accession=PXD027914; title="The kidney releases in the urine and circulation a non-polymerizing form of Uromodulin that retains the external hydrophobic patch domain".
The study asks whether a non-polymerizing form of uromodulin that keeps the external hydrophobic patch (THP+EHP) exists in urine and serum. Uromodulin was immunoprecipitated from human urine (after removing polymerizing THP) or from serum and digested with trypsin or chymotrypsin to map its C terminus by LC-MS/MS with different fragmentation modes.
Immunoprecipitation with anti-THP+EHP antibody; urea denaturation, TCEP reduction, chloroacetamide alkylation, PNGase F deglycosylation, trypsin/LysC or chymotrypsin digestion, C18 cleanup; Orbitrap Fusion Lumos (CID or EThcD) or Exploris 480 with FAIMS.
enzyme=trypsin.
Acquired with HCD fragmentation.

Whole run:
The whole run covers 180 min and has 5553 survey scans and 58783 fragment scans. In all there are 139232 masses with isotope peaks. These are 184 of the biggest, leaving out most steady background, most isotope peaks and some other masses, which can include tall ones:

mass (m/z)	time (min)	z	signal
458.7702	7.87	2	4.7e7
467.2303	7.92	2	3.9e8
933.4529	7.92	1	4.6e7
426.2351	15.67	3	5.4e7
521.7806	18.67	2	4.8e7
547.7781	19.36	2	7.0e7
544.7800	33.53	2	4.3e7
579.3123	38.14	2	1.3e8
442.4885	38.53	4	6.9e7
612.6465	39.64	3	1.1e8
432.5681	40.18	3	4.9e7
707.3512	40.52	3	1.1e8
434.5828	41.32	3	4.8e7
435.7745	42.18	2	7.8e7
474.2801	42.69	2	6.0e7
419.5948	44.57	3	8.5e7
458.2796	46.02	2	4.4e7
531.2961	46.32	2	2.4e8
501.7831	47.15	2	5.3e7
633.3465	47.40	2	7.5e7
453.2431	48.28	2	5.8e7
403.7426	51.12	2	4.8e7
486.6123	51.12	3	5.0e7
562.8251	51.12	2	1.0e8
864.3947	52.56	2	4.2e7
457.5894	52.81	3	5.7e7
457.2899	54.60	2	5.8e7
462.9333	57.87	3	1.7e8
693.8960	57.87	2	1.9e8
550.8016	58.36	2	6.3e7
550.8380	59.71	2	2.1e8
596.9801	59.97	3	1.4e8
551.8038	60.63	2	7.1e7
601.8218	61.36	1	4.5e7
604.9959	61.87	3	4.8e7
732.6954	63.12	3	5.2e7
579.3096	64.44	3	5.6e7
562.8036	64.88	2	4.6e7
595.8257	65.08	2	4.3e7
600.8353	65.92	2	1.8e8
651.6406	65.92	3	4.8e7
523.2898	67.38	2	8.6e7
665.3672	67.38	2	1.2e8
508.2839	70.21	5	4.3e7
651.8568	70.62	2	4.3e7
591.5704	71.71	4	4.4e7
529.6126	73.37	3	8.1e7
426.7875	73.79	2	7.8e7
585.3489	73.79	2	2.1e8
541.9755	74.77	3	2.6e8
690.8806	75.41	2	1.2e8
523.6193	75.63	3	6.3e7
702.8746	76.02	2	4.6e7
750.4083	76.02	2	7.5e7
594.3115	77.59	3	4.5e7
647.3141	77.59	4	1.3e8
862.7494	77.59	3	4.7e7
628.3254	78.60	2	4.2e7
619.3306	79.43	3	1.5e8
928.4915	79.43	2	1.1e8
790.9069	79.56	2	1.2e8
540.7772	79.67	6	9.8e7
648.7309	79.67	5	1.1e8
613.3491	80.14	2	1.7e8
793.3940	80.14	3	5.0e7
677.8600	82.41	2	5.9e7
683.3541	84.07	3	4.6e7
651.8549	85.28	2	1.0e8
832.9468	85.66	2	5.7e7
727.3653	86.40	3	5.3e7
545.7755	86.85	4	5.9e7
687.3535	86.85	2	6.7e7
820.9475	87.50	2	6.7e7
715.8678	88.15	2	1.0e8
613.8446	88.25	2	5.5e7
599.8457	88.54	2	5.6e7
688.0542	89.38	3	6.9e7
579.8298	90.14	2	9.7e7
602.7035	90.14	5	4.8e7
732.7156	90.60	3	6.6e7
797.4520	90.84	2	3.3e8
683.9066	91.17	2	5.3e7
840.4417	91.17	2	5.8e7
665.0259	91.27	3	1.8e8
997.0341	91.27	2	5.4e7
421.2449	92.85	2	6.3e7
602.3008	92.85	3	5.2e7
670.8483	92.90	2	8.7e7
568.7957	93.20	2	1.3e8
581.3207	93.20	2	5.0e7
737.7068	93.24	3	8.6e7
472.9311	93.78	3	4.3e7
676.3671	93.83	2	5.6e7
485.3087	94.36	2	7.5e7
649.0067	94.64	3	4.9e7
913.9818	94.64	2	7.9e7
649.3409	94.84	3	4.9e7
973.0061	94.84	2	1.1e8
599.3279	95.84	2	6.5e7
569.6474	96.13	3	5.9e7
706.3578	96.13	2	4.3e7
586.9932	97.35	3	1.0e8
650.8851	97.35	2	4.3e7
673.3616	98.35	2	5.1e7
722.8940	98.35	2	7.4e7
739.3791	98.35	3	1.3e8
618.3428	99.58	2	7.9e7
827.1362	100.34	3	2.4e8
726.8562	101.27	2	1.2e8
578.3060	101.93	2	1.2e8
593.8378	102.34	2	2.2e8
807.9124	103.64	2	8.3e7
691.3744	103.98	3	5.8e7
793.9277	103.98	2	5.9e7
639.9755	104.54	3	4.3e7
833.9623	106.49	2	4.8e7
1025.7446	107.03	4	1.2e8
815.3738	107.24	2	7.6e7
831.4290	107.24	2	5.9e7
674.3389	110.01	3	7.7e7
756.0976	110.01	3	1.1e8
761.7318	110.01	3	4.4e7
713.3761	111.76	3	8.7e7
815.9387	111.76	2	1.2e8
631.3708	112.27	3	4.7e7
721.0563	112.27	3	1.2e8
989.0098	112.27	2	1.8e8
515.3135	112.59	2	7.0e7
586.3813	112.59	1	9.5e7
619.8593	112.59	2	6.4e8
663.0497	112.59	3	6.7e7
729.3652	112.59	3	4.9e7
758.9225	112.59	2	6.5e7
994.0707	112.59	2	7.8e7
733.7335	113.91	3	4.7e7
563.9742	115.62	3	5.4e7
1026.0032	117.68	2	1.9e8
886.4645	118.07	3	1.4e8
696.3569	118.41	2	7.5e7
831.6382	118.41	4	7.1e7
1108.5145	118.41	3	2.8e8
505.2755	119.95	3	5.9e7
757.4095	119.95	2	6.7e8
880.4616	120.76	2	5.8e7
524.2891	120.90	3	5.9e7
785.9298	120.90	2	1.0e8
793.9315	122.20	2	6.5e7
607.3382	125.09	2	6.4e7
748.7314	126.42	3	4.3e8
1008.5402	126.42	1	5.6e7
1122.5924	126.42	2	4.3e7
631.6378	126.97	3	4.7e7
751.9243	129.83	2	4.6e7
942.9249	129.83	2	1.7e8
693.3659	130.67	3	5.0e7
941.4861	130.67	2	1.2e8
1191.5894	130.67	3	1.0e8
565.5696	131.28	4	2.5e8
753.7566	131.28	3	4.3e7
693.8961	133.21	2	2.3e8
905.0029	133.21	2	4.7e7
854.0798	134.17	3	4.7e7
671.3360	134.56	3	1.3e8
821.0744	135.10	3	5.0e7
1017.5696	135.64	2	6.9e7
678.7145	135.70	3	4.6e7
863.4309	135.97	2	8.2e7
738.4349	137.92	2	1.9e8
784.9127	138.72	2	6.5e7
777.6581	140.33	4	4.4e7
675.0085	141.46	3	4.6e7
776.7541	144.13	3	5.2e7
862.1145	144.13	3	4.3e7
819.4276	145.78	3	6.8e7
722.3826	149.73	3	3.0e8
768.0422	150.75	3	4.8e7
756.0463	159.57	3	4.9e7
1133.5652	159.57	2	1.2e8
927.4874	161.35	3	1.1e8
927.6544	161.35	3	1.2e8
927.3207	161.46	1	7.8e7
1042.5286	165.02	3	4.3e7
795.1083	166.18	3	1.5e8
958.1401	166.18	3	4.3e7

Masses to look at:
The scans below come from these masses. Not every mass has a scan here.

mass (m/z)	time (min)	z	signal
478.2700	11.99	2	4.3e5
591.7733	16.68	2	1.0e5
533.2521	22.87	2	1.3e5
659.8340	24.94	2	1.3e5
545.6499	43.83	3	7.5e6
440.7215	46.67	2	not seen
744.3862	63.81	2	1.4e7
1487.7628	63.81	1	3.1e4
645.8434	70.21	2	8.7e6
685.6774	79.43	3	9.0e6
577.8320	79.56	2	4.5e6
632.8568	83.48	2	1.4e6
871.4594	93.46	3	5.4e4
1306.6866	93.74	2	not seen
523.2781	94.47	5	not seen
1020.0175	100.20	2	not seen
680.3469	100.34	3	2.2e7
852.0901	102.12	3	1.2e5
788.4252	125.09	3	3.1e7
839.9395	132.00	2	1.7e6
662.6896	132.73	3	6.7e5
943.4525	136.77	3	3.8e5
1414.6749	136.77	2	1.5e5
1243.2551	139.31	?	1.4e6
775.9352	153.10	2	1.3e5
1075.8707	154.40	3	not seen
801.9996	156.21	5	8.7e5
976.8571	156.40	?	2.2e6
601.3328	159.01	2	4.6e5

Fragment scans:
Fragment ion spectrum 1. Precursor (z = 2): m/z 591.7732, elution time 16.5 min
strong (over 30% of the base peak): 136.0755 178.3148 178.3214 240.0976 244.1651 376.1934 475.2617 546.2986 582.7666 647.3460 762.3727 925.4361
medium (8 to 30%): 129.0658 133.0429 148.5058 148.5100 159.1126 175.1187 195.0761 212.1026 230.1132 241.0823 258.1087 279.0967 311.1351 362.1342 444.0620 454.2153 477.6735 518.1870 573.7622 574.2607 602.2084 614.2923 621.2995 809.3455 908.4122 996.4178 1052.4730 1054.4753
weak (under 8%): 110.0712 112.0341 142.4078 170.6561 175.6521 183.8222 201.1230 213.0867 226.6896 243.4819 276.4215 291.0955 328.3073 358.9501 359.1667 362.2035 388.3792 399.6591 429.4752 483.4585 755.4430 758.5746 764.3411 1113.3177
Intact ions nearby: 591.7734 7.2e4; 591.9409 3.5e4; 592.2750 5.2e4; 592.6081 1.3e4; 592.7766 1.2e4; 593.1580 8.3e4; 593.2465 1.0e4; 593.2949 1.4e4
What each peak is: 175.12 [y1 +R], 376.19 [y3 +SN], 475.26 [y4 +V], 546.30 [y5 +A], 647.35 [y6 +T], 762.37 [y7 +D], 925.44 [y8 +Y], 1054.48 [y9 +E], 258.11 [b2 +QE], 359.17 [y3-17], 908.41 [y8-17], 454.22 [y8-18^2+], 240.10 [b2-18], 241.08 [b2-17], 518.19 [b4-18], 230.11 [a2], 582.77 [parent-18^2+], 279.10 [int. YD], 136.08 [immonium Y]
Candidate: QEYDTAVSNR
Estimated confidence: near certain

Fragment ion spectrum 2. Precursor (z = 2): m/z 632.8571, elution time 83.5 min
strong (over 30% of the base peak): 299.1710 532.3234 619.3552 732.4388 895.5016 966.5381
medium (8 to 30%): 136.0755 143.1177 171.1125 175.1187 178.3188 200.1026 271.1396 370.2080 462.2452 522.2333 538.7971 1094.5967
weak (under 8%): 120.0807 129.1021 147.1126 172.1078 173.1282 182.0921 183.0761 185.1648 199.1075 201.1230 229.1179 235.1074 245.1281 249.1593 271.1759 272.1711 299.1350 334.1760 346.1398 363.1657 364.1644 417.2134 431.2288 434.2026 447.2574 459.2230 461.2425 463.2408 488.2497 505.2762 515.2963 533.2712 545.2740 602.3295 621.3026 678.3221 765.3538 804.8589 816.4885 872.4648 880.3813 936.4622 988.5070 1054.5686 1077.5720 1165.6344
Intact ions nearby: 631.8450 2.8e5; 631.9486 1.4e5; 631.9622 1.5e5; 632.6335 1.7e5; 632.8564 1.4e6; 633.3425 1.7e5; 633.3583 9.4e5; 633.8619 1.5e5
What each peak is: 175.12 [y1 +R], 532.32 [y4 +PFI], 619.36 [y5 +S], 732.44 [y6 +I], 895.50 [y7 +Y], 966.54 [y8 +A], 1094.60 [y9 +Q], 1165.63 [y10 +A], 171.11 [b2 +VA], 299.17 [b3 +Q], 370.21 [b4 +A], 533.27 [b5 +Y], 515.30 [y4-17], 602.33 [y5-17], 1077.57 [y9-17], 538.80 [y9-18^2+], 143.12 [a2], 271.18 [a3], 505.28 [a5], 172.11 [int. AQ-28], 173.13 [int. IS-28], 200.10 [int. AQ], 201.12 [int. IS], 235.11 [int. AY], 245.13 [int. PF], 271.14 [int. AQA], 363.17 [int. QAY], 434.20 [int. AQAY], 120.08 [immonium F], 136.08 [immonium Y]
Candidate: VAQAYISPFIR
Estimated confidence: near certain

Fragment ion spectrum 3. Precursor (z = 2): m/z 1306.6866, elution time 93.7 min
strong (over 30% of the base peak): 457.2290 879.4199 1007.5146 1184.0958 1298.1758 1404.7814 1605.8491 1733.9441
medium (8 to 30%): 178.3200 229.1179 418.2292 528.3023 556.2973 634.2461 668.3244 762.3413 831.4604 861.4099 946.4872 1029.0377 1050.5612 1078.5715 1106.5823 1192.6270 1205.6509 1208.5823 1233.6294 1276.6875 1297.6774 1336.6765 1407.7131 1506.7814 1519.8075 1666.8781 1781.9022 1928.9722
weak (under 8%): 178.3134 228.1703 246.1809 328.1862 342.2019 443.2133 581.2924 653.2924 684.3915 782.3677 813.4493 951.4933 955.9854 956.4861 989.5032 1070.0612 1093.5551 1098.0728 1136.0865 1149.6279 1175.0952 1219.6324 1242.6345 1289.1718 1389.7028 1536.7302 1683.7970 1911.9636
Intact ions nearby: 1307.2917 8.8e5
What each peak is: 246.18 [y2 +VK], 418.23 [y4 +GD], 581.29 [y5 +Y], 668.32 [y6 +S], 782.37 [y7 +N], 879.42 [y8 +P], 1007.51 [y9 +K], 1106.58 [y10 +V], 1205.65 [y11 +V], 1276.69 [y12 +A], 1404.78 [y13 +K], 1519.81 [y14 +D], 1666.88 [y15 +F], 1781.90 [y16 +D], 1928.97 [y17 +F], 1029.04 [y18^2+ +K], 1078.57 [y19^2+ +V], 1136.09 [y20^2+ +D], 1192.63 [y21^2+ +L], 229.12 [b2 +VE], 342.20 [b3 +L], 457.23 [b4 +D], 556.30 [b5 +V], 684.39 [b6 +K], 831.46 [b7 +F], 946.49 [b8 +D], 1093.56 [b9 +F], 1208.58 [b10 +D], 1336.68 [b11 +K], 1407.71 [b12 +A], 1506.78 [b13 +V], 1605.85 [b14 +V], 1733.94 [b15 +K], 1098.07 [b19^2+], 1184.10 [b21^2+ +GD], 1233.63 [b22^2+ +V], 228.17 [y2-18], 861.41 [y8-18], 989.50 [y9-18], 955.99 [y17-18^2+], 1070.06 [y19-17^2+], 813.45 [b7-18], 1389.70 [b12-18], 1175.10 [b21-18^2+], 528.30 [a5], 1297.68 [parent-18^2+], 1298.18 [parent-17^2+], 328.19 [int. LDV], 634.25 [int. PNSYGD], 956.49 [y17-18^2+ isotope]
Candidate: VELDVKFDFDKAVVKPNSYGDVK
Estimated confidence: near certain

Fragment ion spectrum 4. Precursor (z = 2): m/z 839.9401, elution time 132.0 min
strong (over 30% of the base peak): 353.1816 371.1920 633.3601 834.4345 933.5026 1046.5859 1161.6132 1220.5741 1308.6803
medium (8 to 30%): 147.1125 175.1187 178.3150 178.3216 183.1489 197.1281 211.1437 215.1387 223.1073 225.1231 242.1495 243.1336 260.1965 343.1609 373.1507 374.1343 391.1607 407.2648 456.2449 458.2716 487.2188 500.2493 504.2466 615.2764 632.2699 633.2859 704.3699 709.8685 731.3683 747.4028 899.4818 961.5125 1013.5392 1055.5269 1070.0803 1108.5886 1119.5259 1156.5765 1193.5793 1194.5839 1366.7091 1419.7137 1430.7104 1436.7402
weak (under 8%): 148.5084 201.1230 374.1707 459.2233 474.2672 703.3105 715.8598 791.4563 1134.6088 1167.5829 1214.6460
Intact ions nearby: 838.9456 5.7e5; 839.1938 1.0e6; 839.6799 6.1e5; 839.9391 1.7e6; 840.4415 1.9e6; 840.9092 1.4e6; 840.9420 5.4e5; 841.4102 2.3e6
What each peak is: 147.11 [y1 +K], 260.20 [y2 +L], 407.26 [y3 +F], 633.36 [y5 +PE], 747.40 [y6 +N], 834.43 [y7 +S], 933.50 [y8 +V], 1046.59 [y9 +I], 1161.61 [y10 +D], 1308.68 [y11 +F], 1436.74 [y12 +Q], 243.13 [b2 +EL], 371.19 [b3 +Q], 633.29 [b5 +FD], 1419.71 [y12-17], 709.87 [y12-18^2+], 225.12 [b2-18], 353.18 [b3-18], 500.25 [b4-18], 615.28 [b5-18], 215.14 [a2], 242.15 [int. LQ], 374.17 [int. PEF], 391.16 [int. QFD], 504.25 [int. LQFD]
Candidate: ELQFDIVSNPEFLK
Estimated confidence: near certain

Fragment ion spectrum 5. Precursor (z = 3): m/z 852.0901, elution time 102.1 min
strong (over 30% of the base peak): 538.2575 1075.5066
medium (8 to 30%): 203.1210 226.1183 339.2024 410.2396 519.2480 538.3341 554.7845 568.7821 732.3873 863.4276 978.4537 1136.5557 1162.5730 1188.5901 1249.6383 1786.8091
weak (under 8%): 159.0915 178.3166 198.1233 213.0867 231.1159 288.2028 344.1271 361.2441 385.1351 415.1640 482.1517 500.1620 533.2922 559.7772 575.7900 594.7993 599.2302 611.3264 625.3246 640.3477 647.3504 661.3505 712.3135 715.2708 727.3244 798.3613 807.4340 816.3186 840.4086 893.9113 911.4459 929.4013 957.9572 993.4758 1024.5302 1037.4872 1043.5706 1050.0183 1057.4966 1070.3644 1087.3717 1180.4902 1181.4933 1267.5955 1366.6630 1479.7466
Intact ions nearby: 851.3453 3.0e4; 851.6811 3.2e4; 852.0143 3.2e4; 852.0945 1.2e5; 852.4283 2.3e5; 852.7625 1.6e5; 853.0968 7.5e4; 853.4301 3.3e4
What each peak is: 361.24 [y3 +TLK], 533.29 [y5 +GD], 661.35 [y6 +Q], 732.39 [y7 +A], 863.43 [y8 +M], 978.45 [y9 +D], 1075.51 [y10 +P], 538.26 [y10^2+], 1188.59 [y11 +L], 594.80 [y11^2+], 1786.81 [y17], 893.91 [y17^2+], 957.96 [y18^2+ +K], 993.48 [y19^2+ +A], 1050.02 [y20^2+ +I], 1162.57 [y22^2+ +PQ], 231.12 [b2 +VM], 640.35 [b6], 1267.60 [b12], 1366.66 [b13 +V], 1479.75 [b14 +L], 1057.50 [y10-18], 203.12 [a2], 198.12 [int. PQ-28], 213.09 [int. PD], 226.12 [int. PQ], 339.20 [int. PQI], 344.13 [int. PDM], 385.14 [int. PGDD], 410.24 [int. PQIA], 415.16 [int. PDMA], 500.16 [int. PGDDD], 538.33 [int. PQIAK], 599.23 [int. PGDDDV]
Candidate: VMPQIAKPGDDDVLPDMAQGDTLK
Estimated confidence: near certain

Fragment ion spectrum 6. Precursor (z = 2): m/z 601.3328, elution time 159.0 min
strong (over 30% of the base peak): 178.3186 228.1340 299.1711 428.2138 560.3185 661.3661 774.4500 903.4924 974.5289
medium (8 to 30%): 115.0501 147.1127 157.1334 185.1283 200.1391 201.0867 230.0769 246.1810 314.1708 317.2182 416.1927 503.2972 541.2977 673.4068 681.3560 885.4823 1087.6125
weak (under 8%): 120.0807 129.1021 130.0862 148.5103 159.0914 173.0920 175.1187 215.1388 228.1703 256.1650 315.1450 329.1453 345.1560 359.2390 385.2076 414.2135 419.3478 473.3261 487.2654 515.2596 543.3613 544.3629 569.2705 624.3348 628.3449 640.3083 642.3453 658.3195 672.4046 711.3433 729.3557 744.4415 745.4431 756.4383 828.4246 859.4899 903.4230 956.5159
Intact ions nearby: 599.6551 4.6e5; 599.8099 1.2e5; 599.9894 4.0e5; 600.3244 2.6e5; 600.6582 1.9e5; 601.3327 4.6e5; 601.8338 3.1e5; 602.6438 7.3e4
What each peak is: 147.11 [y1 +K], 246.18 [y2 +V], 317.22 [y3 +A], 503.30 [y4 +W], 560.32 [y5 +G], 661.37 [y6 +T], 774.45 [y7 +L], 903.49 [y8 +E], 974.53 [y9 +A], 1087.61 [y10 +L], 115.05 [b1 +[Carbamyl]-A], 228.13 [b2 +L], 299.17 [b3 +A], 428.21 [b4 +E], 541.30 [b5 +L], 642.35 [b6 +T], 129.10 [y1-18], 130.09 [y1-17], 228.17 [y2-18], 756.44 [y7-18], 885.48 [y8-18], 956.52 [y9-18], 624.33 [b6-18], 681.36 [b7-18], 200.14 [a2], 157.13 [int. LA-28], 173.09 [int. AE-28], 185.13 [int. LA], 201.09 [int. AE], 215.14 [int. LT], 314.17 [int. LAE], 315.15 [int. GWA], 345.16 [int. TGW], 414.21 [int. GWAV], 416.19 [int. TGWA], 159.09 [immonium W]
Candidate: [Carbamyl]-ALAELTGWAVK
Estimated confidence: very likely

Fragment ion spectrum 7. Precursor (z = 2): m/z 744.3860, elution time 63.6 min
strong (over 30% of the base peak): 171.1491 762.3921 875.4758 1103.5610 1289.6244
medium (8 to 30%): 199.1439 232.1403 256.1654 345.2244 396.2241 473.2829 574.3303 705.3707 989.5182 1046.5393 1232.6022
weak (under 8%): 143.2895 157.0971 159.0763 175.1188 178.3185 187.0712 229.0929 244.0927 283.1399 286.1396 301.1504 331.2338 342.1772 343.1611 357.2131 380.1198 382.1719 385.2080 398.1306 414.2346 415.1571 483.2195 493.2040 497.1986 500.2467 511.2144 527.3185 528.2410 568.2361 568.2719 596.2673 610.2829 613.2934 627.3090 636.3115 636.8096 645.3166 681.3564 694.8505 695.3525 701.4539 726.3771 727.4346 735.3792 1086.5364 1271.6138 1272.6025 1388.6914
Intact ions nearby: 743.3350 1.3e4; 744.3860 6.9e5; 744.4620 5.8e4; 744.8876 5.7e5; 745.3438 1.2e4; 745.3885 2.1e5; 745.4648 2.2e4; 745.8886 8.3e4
What each peak is: 175.12 [y1 +R], 232.14 [y2 +G], 345.22 [y3 +L], 473.28 [y4 +Q], 574.33 [y5 +T], 705.37 [y6 +M], 762.39 [y7 +G], 875.48 [y8 +L], 989.52 [y9 +N], 1046.54 [y10 +G], 1103.56 [y11 +G], 1232.60 [y12 +E], 1289.62 [y13 +G], 645.32 [y13^2+], 1388.69 [y14 +V], 694.85 [y14^2+], 199.14 [b2 +VV], 256.17 [b3 +G], 385.21 [b4 +E], 613.29 [b7 +GGN], 726.38 [b8 +L], 1086.54 [y11-17], 1271.61 [y13-18], 1272.60 [y13-17], 636.31 [y13-18^2+], 636.81 [y13-17^2+], 596.27 [b7-17], 171.15 [a2], 357.21 [a4], 735.38 [parent-18^2+], 157.10 [int. VG], 159.08 [int. GE-28], 187.07 [int. GE], 229.09 [int. GGN], 244.09 [int. GEG], 286.14 [int. VGE], 342.18 [int. GGNL], 343.16 [int. VGEG], 695.35 [y14^2+ isotope]
Candidate: VVGEGGNLGMTQLGR
Estimated confidence: near certain

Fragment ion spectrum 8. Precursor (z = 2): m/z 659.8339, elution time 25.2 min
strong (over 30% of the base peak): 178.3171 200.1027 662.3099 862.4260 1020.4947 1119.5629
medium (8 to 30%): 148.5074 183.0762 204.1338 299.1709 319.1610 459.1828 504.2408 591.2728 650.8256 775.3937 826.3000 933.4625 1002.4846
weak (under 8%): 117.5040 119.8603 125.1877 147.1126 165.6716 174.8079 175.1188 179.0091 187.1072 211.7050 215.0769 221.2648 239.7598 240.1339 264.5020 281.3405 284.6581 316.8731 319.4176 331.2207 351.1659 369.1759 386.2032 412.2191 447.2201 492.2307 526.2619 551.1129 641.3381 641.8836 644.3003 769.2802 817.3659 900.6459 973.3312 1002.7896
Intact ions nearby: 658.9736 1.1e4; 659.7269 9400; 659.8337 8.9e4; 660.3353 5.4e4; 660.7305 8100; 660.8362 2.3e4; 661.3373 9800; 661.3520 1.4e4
What each peak is: none made
Candidate: unassigned

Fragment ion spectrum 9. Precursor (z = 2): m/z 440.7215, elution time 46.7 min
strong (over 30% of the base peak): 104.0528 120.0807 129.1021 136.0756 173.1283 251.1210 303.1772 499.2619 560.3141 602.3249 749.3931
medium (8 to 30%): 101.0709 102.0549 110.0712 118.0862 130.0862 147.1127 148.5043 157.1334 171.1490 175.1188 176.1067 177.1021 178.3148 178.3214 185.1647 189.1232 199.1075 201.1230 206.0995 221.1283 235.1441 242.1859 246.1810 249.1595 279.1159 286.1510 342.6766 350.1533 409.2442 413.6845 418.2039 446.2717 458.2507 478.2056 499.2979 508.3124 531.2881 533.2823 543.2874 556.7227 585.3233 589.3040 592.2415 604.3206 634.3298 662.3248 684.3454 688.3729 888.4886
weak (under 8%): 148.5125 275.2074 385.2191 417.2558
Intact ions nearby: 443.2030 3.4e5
What each peak is: 175.12 [y1 +R], 303.18 [y2 +Q], 418.20 [y3 +D], 531.29 [y4 +L], 602.32 [y5 +A], 749.39 [y6 +F], 279.12 [b2 +MF], 350.15 [b3 +A], 286.15 [y2-17], 251.12 [a2], 101.07 [immonium Q], 104.05 [immonium M], 120.08 [immonium F]
Candidate: MFALDQR
Estimated confidence: near certain

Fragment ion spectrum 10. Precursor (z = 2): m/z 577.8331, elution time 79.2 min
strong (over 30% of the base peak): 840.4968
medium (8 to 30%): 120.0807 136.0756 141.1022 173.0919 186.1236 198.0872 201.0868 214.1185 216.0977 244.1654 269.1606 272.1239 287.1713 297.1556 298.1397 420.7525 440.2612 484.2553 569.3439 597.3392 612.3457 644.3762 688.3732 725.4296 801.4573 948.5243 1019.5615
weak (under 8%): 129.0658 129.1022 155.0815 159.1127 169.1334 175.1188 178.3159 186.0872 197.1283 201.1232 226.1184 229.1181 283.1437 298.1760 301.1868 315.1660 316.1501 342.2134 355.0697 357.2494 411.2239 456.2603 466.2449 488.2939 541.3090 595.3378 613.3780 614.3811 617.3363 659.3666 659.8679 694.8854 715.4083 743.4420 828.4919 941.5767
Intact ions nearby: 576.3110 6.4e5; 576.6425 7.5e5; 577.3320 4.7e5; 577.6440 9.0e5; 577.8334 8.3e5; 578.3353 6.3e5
What each peak is: 244.17 [y2 +PK], 357.25 [y3 +L], 644.38 [y5 +TW], 743.44 [y6 +V], 840.50 [y7 +P], 420.75 [y7^2+], 129.07 [b2 +AG], 216.10 [b3 +S], 315.17 [b4 +V], 129.10 [y1-18], 725.43 [y6-18], 198.09 [b3-18], 297.16 [b4-18], 287.17 [a4], 298.18 [int. PVT], 484.26 [int. PVTW], 597.34 [int. PVTWL]
Candidate: AGSVPVTWLPK
Estimated confidence: near certain
Likely also present: AEAAAGAGLAFLAENAKR [z=3] - 175.12 [y1], 201.09 [b2], 272.12 [b3], 488.29 [y4], 617.34 [y5], 688.37 [y6], 801.46 [y7], 948.52 [y8], 1019.56 [y9]

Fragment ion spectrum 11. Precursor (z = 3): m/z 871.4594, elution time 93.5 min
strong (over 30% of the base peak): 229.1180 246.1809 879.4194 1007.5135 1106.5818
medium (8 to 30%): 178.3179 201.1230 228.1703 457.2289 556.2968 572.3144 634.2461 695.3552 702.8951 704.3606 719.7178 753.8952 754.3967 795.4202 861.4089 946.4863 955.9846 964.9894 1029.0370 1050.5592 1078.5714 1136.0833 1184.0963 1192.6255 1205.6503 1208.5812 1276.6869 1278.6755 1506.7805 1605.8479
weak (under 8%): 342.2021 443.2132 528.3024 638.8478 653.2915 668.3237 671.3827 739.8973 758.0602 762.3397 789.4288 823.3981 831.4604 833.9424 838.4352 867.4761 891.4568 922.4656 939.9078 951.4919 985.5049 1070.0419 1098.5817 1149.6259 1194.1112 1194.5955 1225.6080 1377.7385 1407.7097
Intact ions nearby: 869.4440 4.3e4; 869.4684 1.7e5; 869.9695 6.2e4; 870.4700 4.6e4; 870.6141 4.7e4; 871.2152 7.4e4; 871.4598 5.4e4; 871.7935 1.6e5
Same neutral mass as scan 3, at another charge and at about the same time. Recurring here: scan 3's y9, y10, y11, y12, y18^2+, y19^2+, y20^2+ and y21^2+.
What each peak is: 246.18 [y2 +VK], 668.32 [y6], 879.42 [y8 +PN], 1007.51 [y9 +K], 1106.58 [y10 +V], 1205.65 [y11 +V], 1276.69 [y12 +A], 638.85 [y12^2+], 702.90 [y13^2+ +K], 833.94 [y15^2+ +FD], 891.46 [y16^2+ +D], 964.99 [y17^2+ +F], 1029.04 [y18^2+ +K], 1078.57 [y19^2+ +V], 1136.08 [y20^2+ +D], 1192.63 [y21^2+ +L], 795.42 [y21^3+], 838.44 [y22^3+ +E], 229.12 [b2 +VE], 342.20 [b3 +L], 457.23 [b4 +D], 556.30 [b5 +V], 831.46 [b7 +KF], 946.49 [b8 +D], 1208.58 [b10 +FD], 1407.71 [b12 +KA], 704.36 [b12^2+], 1506.78 [b13 +V], 753.90 [b13^2+], 1605.85 [b14 +V], 867.48 [b15^2+ +K], 1184.10 [b21^2+], 228.17 [y2-18], 861.41 [y8-18], 955.98 [y17-18^2+], 695.36 [b12-18^2+], 201.12 [a2], 528.30 [a5], 634.25 [int. PNSYGD], 754.40 [b13^2+ isotope]
Candidate: VELDVKFDFDKAVVKPNSYGDVK
Estimated confidence: near certain

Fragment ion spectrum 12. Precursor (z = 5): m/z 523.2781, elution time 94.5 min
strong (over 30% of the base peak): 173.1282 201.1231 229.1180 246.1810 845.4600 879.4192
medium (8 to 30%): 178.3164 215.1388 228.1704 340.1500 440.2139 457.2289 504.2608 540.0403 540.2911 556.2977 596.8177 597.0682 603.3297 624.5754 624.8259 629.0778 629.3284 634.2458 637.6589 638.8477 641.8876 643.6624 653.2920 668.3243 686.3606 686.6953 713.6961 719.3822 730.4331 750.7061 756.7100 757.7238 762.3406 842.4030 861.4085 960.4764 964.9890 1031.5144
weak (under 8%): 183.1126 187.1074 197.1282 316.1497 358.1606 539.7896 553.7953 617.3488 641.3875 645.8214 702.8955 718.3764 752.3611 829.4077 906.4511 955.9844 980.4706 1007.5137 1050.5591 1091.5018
The same neutral mass as scan 11, in a different charge state. Recurring here: scan 11's b5, y2, y6, y8, y9, y12^2+, y13^2+ and y17^2+.
What each peak is: 246.18 [y2 +VK], 668.32 [y6], 879.42 [y8 +PN], 440.21 [y8^2+], 1007.51 [y9 +K], 504.26 [y9^2+], 553.80 [y10^2+ +V], 603.33 [y11^2+ +V], 638.85 [y12^2+ +A], 702.90 [y13^2+ +K], 964.99 [y17^2+], 643.66 [y17^3+], 686.36 [y18^3+ +K], 719.38 [y19^3+ +V], 757.72 [y20^3+ +D], 229.12 [b2 +VE], 457.23 [b4 +LD], 556.30 [b5 +V], 228.17 [y2-18], 861.41 [y8-18], 955.98 [y17-18^2+], 201.12 [a2], 340.15 [int. ELD-18], 358.16 [int. ELD], 634.25 [int. PNSYGD], 686.70 [y18^3+ isotope]
Candidate: VELDVKFDFDKAVVKPNSYGDVK
Estimated confidence: near certain

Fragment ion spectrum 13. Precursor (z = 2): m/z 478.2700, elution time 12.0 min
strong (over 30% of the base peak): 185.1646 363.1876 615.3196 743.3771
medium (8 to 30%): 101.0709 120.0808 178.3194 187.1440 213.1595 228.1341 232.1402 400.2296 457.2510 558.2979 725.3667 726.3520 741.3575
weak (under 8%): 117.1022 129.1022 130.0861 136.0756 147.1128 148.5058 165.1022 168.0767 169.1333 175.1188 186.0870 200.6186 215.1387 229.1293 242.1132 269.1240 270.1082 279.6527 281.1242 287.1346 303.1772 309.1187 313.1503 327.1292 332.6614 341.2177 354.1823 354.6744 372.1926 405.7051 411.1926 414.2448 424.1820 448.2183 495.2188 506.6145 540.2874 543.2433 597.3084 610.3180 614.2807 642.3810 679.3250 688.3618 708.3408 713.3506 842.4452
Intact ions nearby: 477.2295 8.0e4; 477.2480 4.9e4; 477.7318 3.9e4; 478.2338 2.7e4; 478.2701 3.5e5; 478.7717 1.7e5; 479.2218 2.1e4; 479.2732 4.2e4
What each peak is: 175.12 [y1 +R], 232.14 [y2 +G], 303.18 [y3 +A], 400.23 [y4 +P], 457.25 [y5 +G], 229.13 [y5^2+], 558.30 [y6 +T], 279.65 [y6^2+], 615.32 [y7 +G], 743.38 [y8 +Q], 372.19 [y8^2+], 842.45 [y9 +V], 213.16 [b2 +LV], 341.22 [b3 +Q], 540.29 [y6-18], 597.31 [y7-18], 725.37 [y8-18], 726.35 [y8-17], 363.19 [y8-18^2+], 185.16 [a2], 186.09 [int. QG], 228.13 [int. VQ], 269.12 [int. QGT-18], 287.13 [int. QGT], 313.15 [int. GTGP], 101.07 [immonium Q]
Candidate: LVQGTGPAGR
Estimated confidence: near certain

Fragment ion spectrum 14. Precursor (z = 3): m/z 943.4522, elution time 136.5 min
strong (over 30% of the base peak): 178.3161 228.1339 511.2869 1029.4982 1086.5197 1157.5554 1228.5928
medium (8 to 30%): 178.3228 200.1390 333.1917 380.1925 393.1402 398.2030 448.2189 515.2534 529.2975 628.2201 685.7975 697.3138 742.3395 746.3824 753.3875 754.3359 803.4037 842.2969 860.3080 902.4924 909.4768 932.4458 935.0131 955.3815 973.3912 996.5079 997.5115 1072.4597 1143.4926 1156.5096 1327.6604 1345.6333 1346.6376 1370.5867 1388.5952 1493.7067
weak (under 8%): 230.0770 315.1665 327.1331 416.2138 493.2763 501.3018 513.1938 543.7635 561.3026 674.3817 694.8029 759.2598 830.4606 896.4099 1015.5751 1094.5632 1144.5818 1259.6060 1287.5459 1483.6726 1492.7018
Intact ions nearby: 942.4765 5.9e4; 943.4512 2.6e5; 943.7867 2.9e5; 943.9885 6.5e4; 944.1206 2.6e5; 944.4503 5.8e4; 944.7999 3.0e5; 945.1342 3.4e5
What each peak is: 333.19 [y2 +WK], 448.22 [y3 +D], 561.30 [y4 +I], 746.38 [y6 +GQ], 803.40 [y7 +G], 932.45 [y8 +E], 1029.50 [y9 +P], 515.25 [y9^2+], 1086.52 [y10 +G], 543.76 [y10^2+], 1157.56 [y11 +A], 1228.59 [y12 +A], 1327.66 [y13 +V], 228.13 [b2 +NL], 315.17 [b3 +S], 416.21 [b4 +T], 529.30 [b5 +L], 1156.51 [b11], 1287.55 [b12 +M], 1388.60 [b13 +T], 398.20 [b4-18], 511.29 [b5-18], 1370.59 [b13-18], 1483.67 [b14-18], 200.14 [a2], 501.30 [a5], 230.08 [int. DN], 513.19 [int. PDDNA], 628.22 [int. PDDNAD]
Candidate: NLSTLPDDNADMTLVAAGPEGGQIDWK
Estimated confidence: near certain

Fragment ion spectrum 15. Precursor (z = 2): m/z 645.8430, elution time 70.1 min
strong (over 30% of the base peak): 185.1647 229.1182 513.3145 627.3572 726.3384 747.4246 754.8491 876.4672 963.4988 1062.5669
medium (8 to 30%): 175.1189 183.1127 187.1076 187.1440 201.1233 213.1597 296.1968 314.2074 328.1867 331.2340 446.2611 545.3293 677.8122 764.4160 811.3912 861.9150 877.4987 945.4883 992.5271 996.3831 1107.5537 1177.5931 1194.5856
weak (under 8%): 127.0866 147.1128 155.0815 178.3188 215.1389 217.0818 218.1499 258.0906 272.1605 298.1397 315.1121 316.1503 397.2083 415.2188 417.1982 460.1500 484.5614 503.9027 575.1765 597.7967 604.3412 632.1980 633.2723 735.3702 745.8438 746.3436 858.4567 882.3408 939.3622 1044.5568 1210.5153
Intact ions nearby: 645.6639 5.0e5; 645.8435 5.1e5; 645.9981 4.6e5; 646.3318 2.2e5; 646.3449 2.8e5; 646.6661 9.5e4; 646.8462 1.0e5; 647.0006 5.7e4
What each peak is: 147.11 [y1 +K], 218.15 [y2 +A], 331.23 [y3 +L], 446.26 [y4 +D], 545.33 [y5 +V], 747.42 [y7 +TT], 876.47 [y8 +E], 963.50 [y9 +S], 1062.57 [y10 +V], 1177.59 [y11 +D], 229.12 [b2 +LD], 328.19 [b3 +V], 415.22 [b4 +S], 314.21 [y3-17], 858.46 [y8-18], 945.49 [y9-18], 1044.56 [y10-18], 397.21 [b4-18], 201.12 [a2], 187.11 [int. VS], 217.08 [int. SE], 298.14 [int. VSE-18], 316.15 [int. VSE], 417.20 [int. VSET]
Candidate: LDVSETTVDLAK
Estimated confidence: very likely

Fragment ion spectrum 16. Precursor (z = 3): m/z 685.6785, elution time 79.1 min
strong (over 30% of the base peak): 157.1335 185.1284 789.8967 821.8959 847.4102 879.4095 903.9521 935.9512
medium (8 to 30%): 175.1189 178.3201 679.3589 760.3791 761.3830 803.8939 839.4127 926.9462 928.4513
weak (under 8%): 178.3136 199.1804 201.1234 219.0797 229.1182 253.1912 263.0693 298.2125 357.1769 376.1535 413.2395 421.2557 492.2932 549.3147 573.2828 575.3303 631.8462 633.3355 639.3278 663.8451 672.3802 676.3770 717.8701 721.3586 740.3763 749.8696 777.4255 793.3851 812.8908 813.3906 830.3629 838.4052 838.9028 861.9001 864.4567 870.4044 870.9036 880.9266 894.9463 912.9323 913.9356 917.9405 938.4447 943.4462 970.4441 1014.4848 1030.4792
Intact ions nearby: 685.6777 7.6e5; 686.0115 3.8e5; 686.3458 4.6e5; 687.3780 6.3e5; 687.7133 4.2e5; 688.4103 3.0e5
What each peak is: 175.12 [y1 +R], 421.26 [y3 +FV], 492.29 [y4 +A], 639.33 [y5 +M[Oxidation]], 740.38 [y6 +T], 928.45 [y8 +ST], 663.85 [y11^2+ +REI], 721.36 [y12^2+ +D], 749.87 [y13^2+ +G], 793.39 [y14^2+ +S], 821.90 [y15^2+ +G], 879.41 [y16^2+ +D], 935.95 [y17^2+ +L], 185.13 [b2 +AI], 298.21 [b3 +L], 413.24 [b4 +D], 1014.48 [b10], 575.33 [y5-64], 676.38 [y6-64], 777.43 [y7-64], 864.46 [y8-64], 631.85 [y11-64^2+], 717.87 [y13-64^2+], 761.38 [y14-64^2+], 789.90 [y15-64^2+], 812.89 [y15-18^2+], 813.39 [y15-17^2+], 847.41 [y16-64^2+], 870.40 [y16-18^2+], 870.90 [y16-17^2+], 903.95 [y17-64^2+], 926.95 [y17-18^2+], 157.13 [a2], 201.12 [int. IS], 219.08 [int. M[Oxidation]A], 229.12 [int. LD]
Candidate: AILDGSGDREISTTM[Oxidation]AFVR
Estimated confidence: near certain

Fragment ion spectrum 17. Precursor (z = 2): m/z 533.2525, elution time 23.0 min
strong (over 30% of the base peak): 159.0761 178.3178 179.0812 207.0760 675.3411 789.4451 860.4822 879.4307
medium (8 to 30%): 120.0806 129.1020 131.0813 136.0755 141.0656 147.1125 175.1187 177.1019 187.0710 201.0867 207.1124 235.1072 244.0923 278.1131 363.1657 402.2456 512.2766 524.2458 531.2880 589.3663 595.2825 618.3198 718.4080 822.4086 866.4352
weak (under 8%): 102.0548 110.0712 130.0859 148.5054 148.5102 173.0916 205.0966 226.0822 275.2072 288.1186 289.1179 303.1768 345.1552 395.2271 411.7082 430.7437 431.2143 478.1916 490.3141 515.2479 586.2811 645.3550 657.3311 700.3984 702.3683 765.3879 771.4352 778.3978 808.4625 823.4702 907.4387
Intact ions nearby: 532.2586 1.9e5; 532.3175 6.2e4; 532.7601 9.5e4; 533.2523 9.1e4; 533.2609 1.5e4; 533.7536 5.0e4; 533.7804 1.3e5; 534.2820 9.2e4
What each peak is: 175.12 [y1 +R], 303.18 [y2 +Q], 402.25 [y3 +V], 531.29 [y4 +E], 618.32 [y5 +S], 675.34 [y6 +G], 822.41 [y7 +F], 411.71 [y7^2+], 879.43 [y8 +G], 187.07 [b2 +GE], 244.09 [b3 +G], 657.33 [y6-18], 431.21 [y8-18^2+], 226.08 [b3-18], 159.08 [a2], 524.25 [parent-18^2+], 102.05 [immonium E], 120.08 [immonium F]
Candidate: GEGFGSEVQR
Estimated confidence: near certain

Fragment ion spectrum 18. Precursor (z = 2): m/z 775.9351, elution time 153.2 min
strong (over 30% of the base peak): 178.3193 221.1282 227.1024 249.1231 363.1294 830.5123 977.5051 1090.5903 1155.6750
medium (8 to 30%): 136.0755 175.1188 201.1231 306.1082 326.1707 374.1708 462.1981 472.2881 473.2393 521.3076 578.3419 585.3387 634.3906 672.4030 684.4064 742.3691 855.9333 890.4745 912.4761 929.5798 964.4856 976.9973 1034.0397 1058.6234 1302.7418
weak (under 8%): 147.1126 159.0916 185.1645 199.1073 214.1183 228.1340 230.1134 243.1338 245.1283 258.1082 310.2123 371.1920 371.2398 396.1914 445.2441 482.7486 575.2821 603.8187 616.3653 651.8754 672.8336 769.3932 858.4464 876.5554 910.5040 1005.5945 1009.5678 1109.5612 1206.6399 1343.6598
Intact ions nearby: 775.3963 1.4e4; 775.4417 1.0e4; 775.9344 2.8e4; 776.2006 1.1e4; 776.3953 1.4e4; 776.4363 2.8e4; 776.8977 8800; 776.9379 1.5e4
What each peak is: 147.11 [y1 +K], 521.31 [y4 +FQV], 634.39 [y5 +I], 830.51 [y7 +PV], 929.58 [y8 +V], 1058.62 [y9 +E], 1155.68 [y10 +P], 578.34 [y10^2+], 1302.74 [y11 +F], 651.88 [y11^2+], 249.12 [b2 +TF], 396.19 [b3 +F], 221.13 [a2], 310.21 [int. PVI], 326.17 [int. PEV], 374.17 [int. FPE], 473.24 [int. FPEV], 585.34 [int. PVIFQ], 684.41 [int. PVIFQV]
Candidate: TFFPEVPVIFQVK
Estimated confidence: near certain

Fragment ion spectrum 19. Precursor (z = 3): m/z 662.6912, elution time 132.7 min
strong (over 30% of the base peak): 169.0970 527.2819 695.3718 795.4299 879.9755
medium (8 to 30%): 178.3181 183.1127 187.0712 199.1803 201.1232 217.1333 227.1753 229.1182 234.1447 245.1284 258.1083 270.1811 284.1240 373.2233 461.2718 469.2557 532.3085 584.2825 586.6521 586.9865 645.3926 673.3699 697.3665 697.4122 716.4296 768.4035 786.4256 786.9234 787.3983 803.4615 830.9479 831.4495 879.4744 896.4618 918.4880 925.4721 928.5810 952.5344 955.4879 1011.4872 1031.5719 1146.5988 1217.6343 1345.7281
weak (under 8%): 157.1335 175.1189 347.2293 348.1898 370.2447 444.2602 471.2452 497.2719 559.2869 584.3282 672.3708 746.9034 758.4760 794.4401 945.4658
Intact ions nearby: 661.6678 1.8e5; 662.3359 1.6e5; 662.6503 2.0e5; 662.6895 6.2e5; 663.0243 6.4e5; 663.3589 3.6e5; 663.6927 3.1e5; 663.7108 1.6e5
What each peak is: 234.14 [y2 +SK], 347.23 [y3 +L], 461.27 [y4 +N], 532.31 [y5 +A], 645.39 [y6 +L], 716.43 [y7 +A], 803.46 [y8 +S], 918.49 [y9 +D], 1031.57 [y10 +L], 1146.60 [y11 +D], 1217.63 [y12 +A], 1345.73 [y13 +K], 673.37 [y13^2+], 746.90 [y14^2+ +F], 795.43 [y15^2+ +P], 830.95 [y16^2+ +A], 879.47 [y17^2+ +P], 586.65 [y17^3+], 229.12 [b2 +ID], 955.49 [b9], 786.92 [y15-17^2+], 201.12 [a2], 169.10 [int. PA], 187.07 [int. AD], 217.13 [int. PF-28], 245.13 [int. PF], 284.12 [int. DPA], 373.22 [int. PFK], 444.26 [int. APFK], 559.29 [int. PFKAD], 672.37 [int. PFKADL], 586.99 [y17^3+ isotope], 831.45 [y16^2+ isotope], 879.98 [y17^2+ isotope]
Candidate: IDPAPFKADLDSALANLSK
Estimated confidence: near certain

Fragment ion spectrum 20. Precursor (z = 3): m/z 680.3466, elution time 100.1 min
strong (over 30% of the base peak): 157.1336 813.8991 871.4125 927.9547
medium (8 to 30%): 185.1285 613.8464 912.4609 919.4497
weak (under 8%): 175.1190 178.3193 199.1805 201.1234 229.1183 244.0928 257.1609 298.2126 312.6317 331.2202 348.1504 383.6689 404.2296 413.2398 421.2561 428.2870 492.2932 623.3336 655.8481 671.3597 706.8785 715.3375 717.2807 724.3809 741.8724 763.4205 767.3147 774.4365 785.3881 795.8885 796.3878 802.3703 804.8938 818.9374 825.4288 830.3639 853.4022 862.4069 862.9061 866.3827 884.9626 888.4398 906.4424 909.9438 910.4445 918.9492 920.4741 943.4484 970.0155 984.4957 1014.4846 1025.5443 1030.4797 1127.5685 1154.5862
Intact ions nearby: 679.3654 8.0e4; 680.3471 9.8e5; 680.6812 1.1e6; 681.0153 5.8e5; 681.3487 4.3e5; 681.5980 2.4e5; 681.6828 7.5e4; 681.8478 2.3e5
Against scan 16, the neutral mass is about 16.00 Da lighter. The peaks in common include scan 16's b2, b3, b4, b10, y1, y3 and y4. Shifted by that mass, divided by the ion's charge: that scan's y5 to 623.33, y6 to 724.38, y8 to 912.46, y11^2+ to 655.85, y13^2+ to 741.87.
What each peak is: 175.12 [y1 +R], 421.26 [y3 +FV], 492.29 [y4 +A], 623.33 [y5 +M], 724.38 [y6 +T], 825.43 [y7 +T], 912.46 [y8 +S], 1025.54 [y9 +I], 1154.59 [y10 +E], 655.85 [y11^2+ +R], 741.87 [y13^2+ +GD], 785.39 [y14^2+ +S], 813.90 [y15^2+ +G], 871.41 [y16^2+ +D], 927.95 [y17^2+ +L], 984.50 [y18^2+ +I], 185.13 [b2 +AI], 298.21 [b3 +L], 413.24 [b4 +D], 1014.48 [b10], 1127.57 [b11 +I], 257.16 [y2-17], 404.23 [y3-17], 804.89 [y15-18^2+], 862.41 [y16-18^2+], 862.91 [y16-17^2+], 918.95 [y17-18^2+], 919.45 [y17-17^2+], 157.13 [a2], 201.12 [int. IS], 229.12 [int. LD]
Candidate: AILDGSGDREISTTMAFVR
Estimated confidence: near certain

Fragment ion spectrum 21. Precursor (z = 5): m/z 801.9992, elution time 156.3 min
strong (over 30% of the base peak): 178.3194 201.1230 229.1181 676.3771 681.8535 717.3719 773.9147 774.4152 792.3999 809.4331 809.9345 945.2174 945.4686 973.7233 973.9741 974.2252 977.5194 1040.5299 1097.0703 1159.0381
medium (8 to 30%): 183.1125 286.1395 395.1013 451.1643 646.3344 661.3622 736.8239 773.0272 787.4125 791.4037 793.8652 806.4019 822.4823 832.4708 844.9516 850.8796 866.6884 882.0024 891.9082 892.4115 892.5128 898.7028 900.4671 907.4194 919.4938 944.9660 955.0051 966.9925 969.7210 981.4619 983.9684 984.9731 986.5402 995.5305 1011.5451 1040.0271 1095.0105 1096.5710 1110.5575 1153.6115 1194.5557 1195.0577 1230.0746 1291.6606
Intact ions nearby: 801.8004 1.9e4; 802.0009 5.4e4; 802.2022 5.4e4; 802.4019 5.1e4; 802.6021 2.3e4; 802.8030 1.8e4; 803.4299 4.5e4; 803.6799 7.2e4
What each peak is: 676.38 [y6], 791.40 [y7 +D], 919.49 [y8 +K], 1291.66 [y12], 646.33 [y12^2+], 681.85 [y13^2+ +A], 717.37 [y14^2+ +A], 773.91 [y15^2+ +L], 809.43 [y16^2+ +A], 844.95 [y17^2+ +A], 1040.03 [y20^2+ +FDQ], 1096.57 [y21^2+ +L], 229.12 [b2 +LD], 286.14 [b3 +G], 850.88 [b15^2+], 907.42 [b16^2+ +I], 1095.01 [b19^2+ +LFD], 1159.04 [b20^2+ +Q], 773.03 [b20^3+], 1194.56 [b21^2+ +A], 1230.07 [b22^2+ +A], 900.47 [y18-17^2+], 201.12 [a2], 774.42 [y15^2+ isotope], 792.40 [y7 isotope], 809.93 [y16^2+ isotope], 1040.53 [y20^2+ isotope], 1097.07 [y21^2+ isotope], 1195.06 [b21^2+ isotope]
Candidate: LDGEQSEERFGDLSHILFDQAALAAGDSLKDPAAYVR isolated at M+1
Estimated confidence: very likely

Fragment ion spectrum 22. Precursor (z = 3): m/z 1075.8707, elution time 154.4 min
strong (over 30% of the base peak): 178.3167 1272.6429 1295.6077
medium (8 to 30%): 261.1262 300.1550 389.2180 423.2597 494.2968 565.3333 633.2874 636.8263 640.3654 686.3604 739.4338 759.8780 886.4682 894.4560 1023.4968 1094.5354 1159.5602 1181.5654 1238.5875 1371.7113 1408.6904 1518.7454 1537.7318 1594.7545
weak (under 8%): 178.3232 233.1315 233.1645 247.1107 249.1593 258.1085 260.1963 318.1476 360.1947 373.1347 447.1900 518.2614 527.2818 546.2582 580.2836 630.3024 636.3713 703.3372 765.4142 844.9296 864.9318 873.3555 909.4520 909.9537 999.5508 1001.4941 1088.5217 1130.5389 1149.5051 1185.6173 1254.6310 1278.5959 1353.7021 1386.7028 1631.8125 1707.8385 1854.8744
What each peak is: 260.20 [y2 +IK], 423.26 [y3 +Y], 494.30 [y4 +A], 565.33 [y5 +A], 636.37 [y6 +A], 765.41 [y7 +E], 894.46 [y8 +E], 1023.50 [y9 +E], 1094.54 [y10 +A], 1181.57 [y11 +S], 1238.59 [y12 +G], 1295.61 [y13 +G], 1408.69 [y14 +I], 1537.73 [y15 +E], 1594.75 [y16 +G], 1707.84 [y17 +I], 1854.87 [y18 +M[Oxidation]], 389.22 [b3 +LFQ], 518.26 [b4 +E], 633.29 [b5 +D], 1088.52 [b9], 1159.56 [b10 +A], 580.28 [b10^2+], 1272.64 [b11 +I], 636.83 [b11^2+], 1371.71 [b12 +V], 686.36 [b12^2+], 1518.75 [b13 +M[Oxidation]], 759.88 [b13^2+], 844.93 [b15^2+ +IG], 909.45 [b16^2+ +E], 1254.63 [b11-18], 1353.70 [b12-18], 233.16 [a2], 233.13 [int. M[Oxidation]I-28], 247.11 [int. VM[Oxidation]], 258.11 [int. QE], 261.13 [int. M[Oxidation]I], 300.16 [int. IGE], 318.15 [int. M[Oxidation]IG], 360.19 [int. IVM[Oxidation]], 373.13 [int. QED], 447.19 [int. M[Oxidation]IGE], 527.28 [int. PKTEA], 640.37 [int. PKTEAI], 909.95 [b16^2+ isotope]
Candidate: LFQEDPKTEAIVM[Oxidation]IGEIGGSAEEEAAAYIK
Estimated confidence: near certain

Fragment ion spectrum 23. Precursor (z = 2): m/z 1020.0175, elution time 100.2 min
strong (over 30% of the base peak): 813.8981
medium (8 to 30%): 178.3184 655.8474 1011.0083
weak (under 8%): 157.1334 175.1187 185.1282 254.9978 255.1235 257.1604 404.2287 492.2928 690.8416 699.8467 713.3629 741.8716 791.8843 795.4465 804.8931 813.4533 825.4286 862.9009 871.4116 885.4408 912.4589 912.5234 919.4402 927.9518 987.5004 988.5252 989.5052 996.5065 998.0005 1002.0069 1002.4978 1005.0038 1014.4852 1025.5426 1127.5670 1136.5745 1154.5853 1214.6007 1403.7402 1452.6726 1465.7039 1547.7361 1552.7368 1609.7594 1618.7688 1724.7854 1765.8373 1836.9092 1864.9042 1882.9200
Same neutral mass as scan 20, at another charge and at about the same time. The peaks in common include scan 20's y8, y9, y10, y11^2+, y13^2+, y15^2+, y16^2+ and y17^2+.
What each peak is: 175.12 [y1 +R], 492.29 [y4 +AFV], 825.43 [y7 +TTM], 912.46 [y8 +S], 1025.54 [y9 +I], 1154.59 [y10 +E], 655.85 [y11^2+ +R], 713.36 [y12^2+ +D], 741.87 [y13^2+ +G], 813.90 [y15^2+ +GS], 871.41 [y16^2+ +D], 927.95 [y17^2+ +L], 185.13 [b2 +AI], 885.44 [b9], 1014.49 [b10 +E], 1127.57 [b11 +I], 1214.60 [b12 +S], 1547.74 [b15 +TTM], 1618.77 [b16 +A], 1765.84 [b17 +F], 1864.90 [b18 +V], 257.16 [y2-17], 404.23 [y3-17], 1136.57 [y10-18], 1465.70 [y13-17], 1552.74 [y14-17], 1609.76 [y15-17], 804.89 [y15-18^2+], 1724.79 [y16-17], 862.90 [y16-17^2+], 919.44 [y17-17^2+], 699.85 [b14-18^2+], 157.13 [a2], 1836.91 [a18], 1011.01 [parent-18^2+]
Candidate: AILDGSGDREISTTMAFVR
Estimated confidence: near certain

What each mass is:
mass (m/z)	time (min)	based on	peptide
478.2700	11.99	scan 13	LVQGTGPAGR
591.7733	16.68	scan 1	QEYDTAVSNR
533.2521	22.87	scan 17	GEGFGSEVQR
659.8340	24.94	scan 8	unknown
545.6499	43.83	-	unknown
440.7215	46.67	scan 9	MFALDQR
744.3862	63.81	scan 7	VVGEGGNLGMTQLGR
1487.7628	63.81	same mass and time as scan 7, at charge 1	VVGEGGNLGMTQLGR
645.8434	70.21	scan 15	LDVSETTVDLAK
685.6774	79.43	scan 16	AILDGSGDREISTTM[Oxidation]AFVR
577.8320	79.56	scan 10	AGSVPVTWLPK
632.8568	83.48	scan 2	VAQAYISPFIR
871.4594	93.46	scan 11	VELDVKFDFDKAVVKPNSYGDVK
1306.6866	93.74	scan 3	VELDVKFDFDKAVVKPNSYGDVK
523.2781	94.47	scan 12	VELDVKFDFDKAVVKPNSYGDVK
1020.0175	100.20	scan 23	AILDGSGDREISTTMAFVR
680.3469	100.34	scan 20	AILDGSGDREISTTMAFVR
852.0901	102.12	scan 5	VMPQIAKPGDDDVLPDMAQGDTLK
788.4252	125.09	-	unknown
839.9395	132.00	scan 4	ELQFDIVSNPEFLK
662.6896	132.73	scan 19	IDPAPFKADLDSALANLSK
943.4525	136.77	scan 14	NLSTLPDDNADMTLVAAGPEGGQIDWK
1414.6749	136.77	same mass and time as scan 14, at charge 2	NLSTLPDDNADMTLVAAGPEGGQIDWK
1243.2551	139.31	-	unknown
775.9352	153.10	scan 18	TFFPEVPVIFQVK
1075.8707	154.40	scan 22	LFQEDPKTEAIVM[Oxidation]IGEIGGSAEEEAAAYIK
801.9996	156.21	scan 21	LDGEQSEERFGDLSHILFDQAALAAGDSLKDPAAYVR isolated at M+1
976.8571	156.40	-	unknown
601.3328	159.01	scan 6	[Carbamyl]-ALAELTGWAVK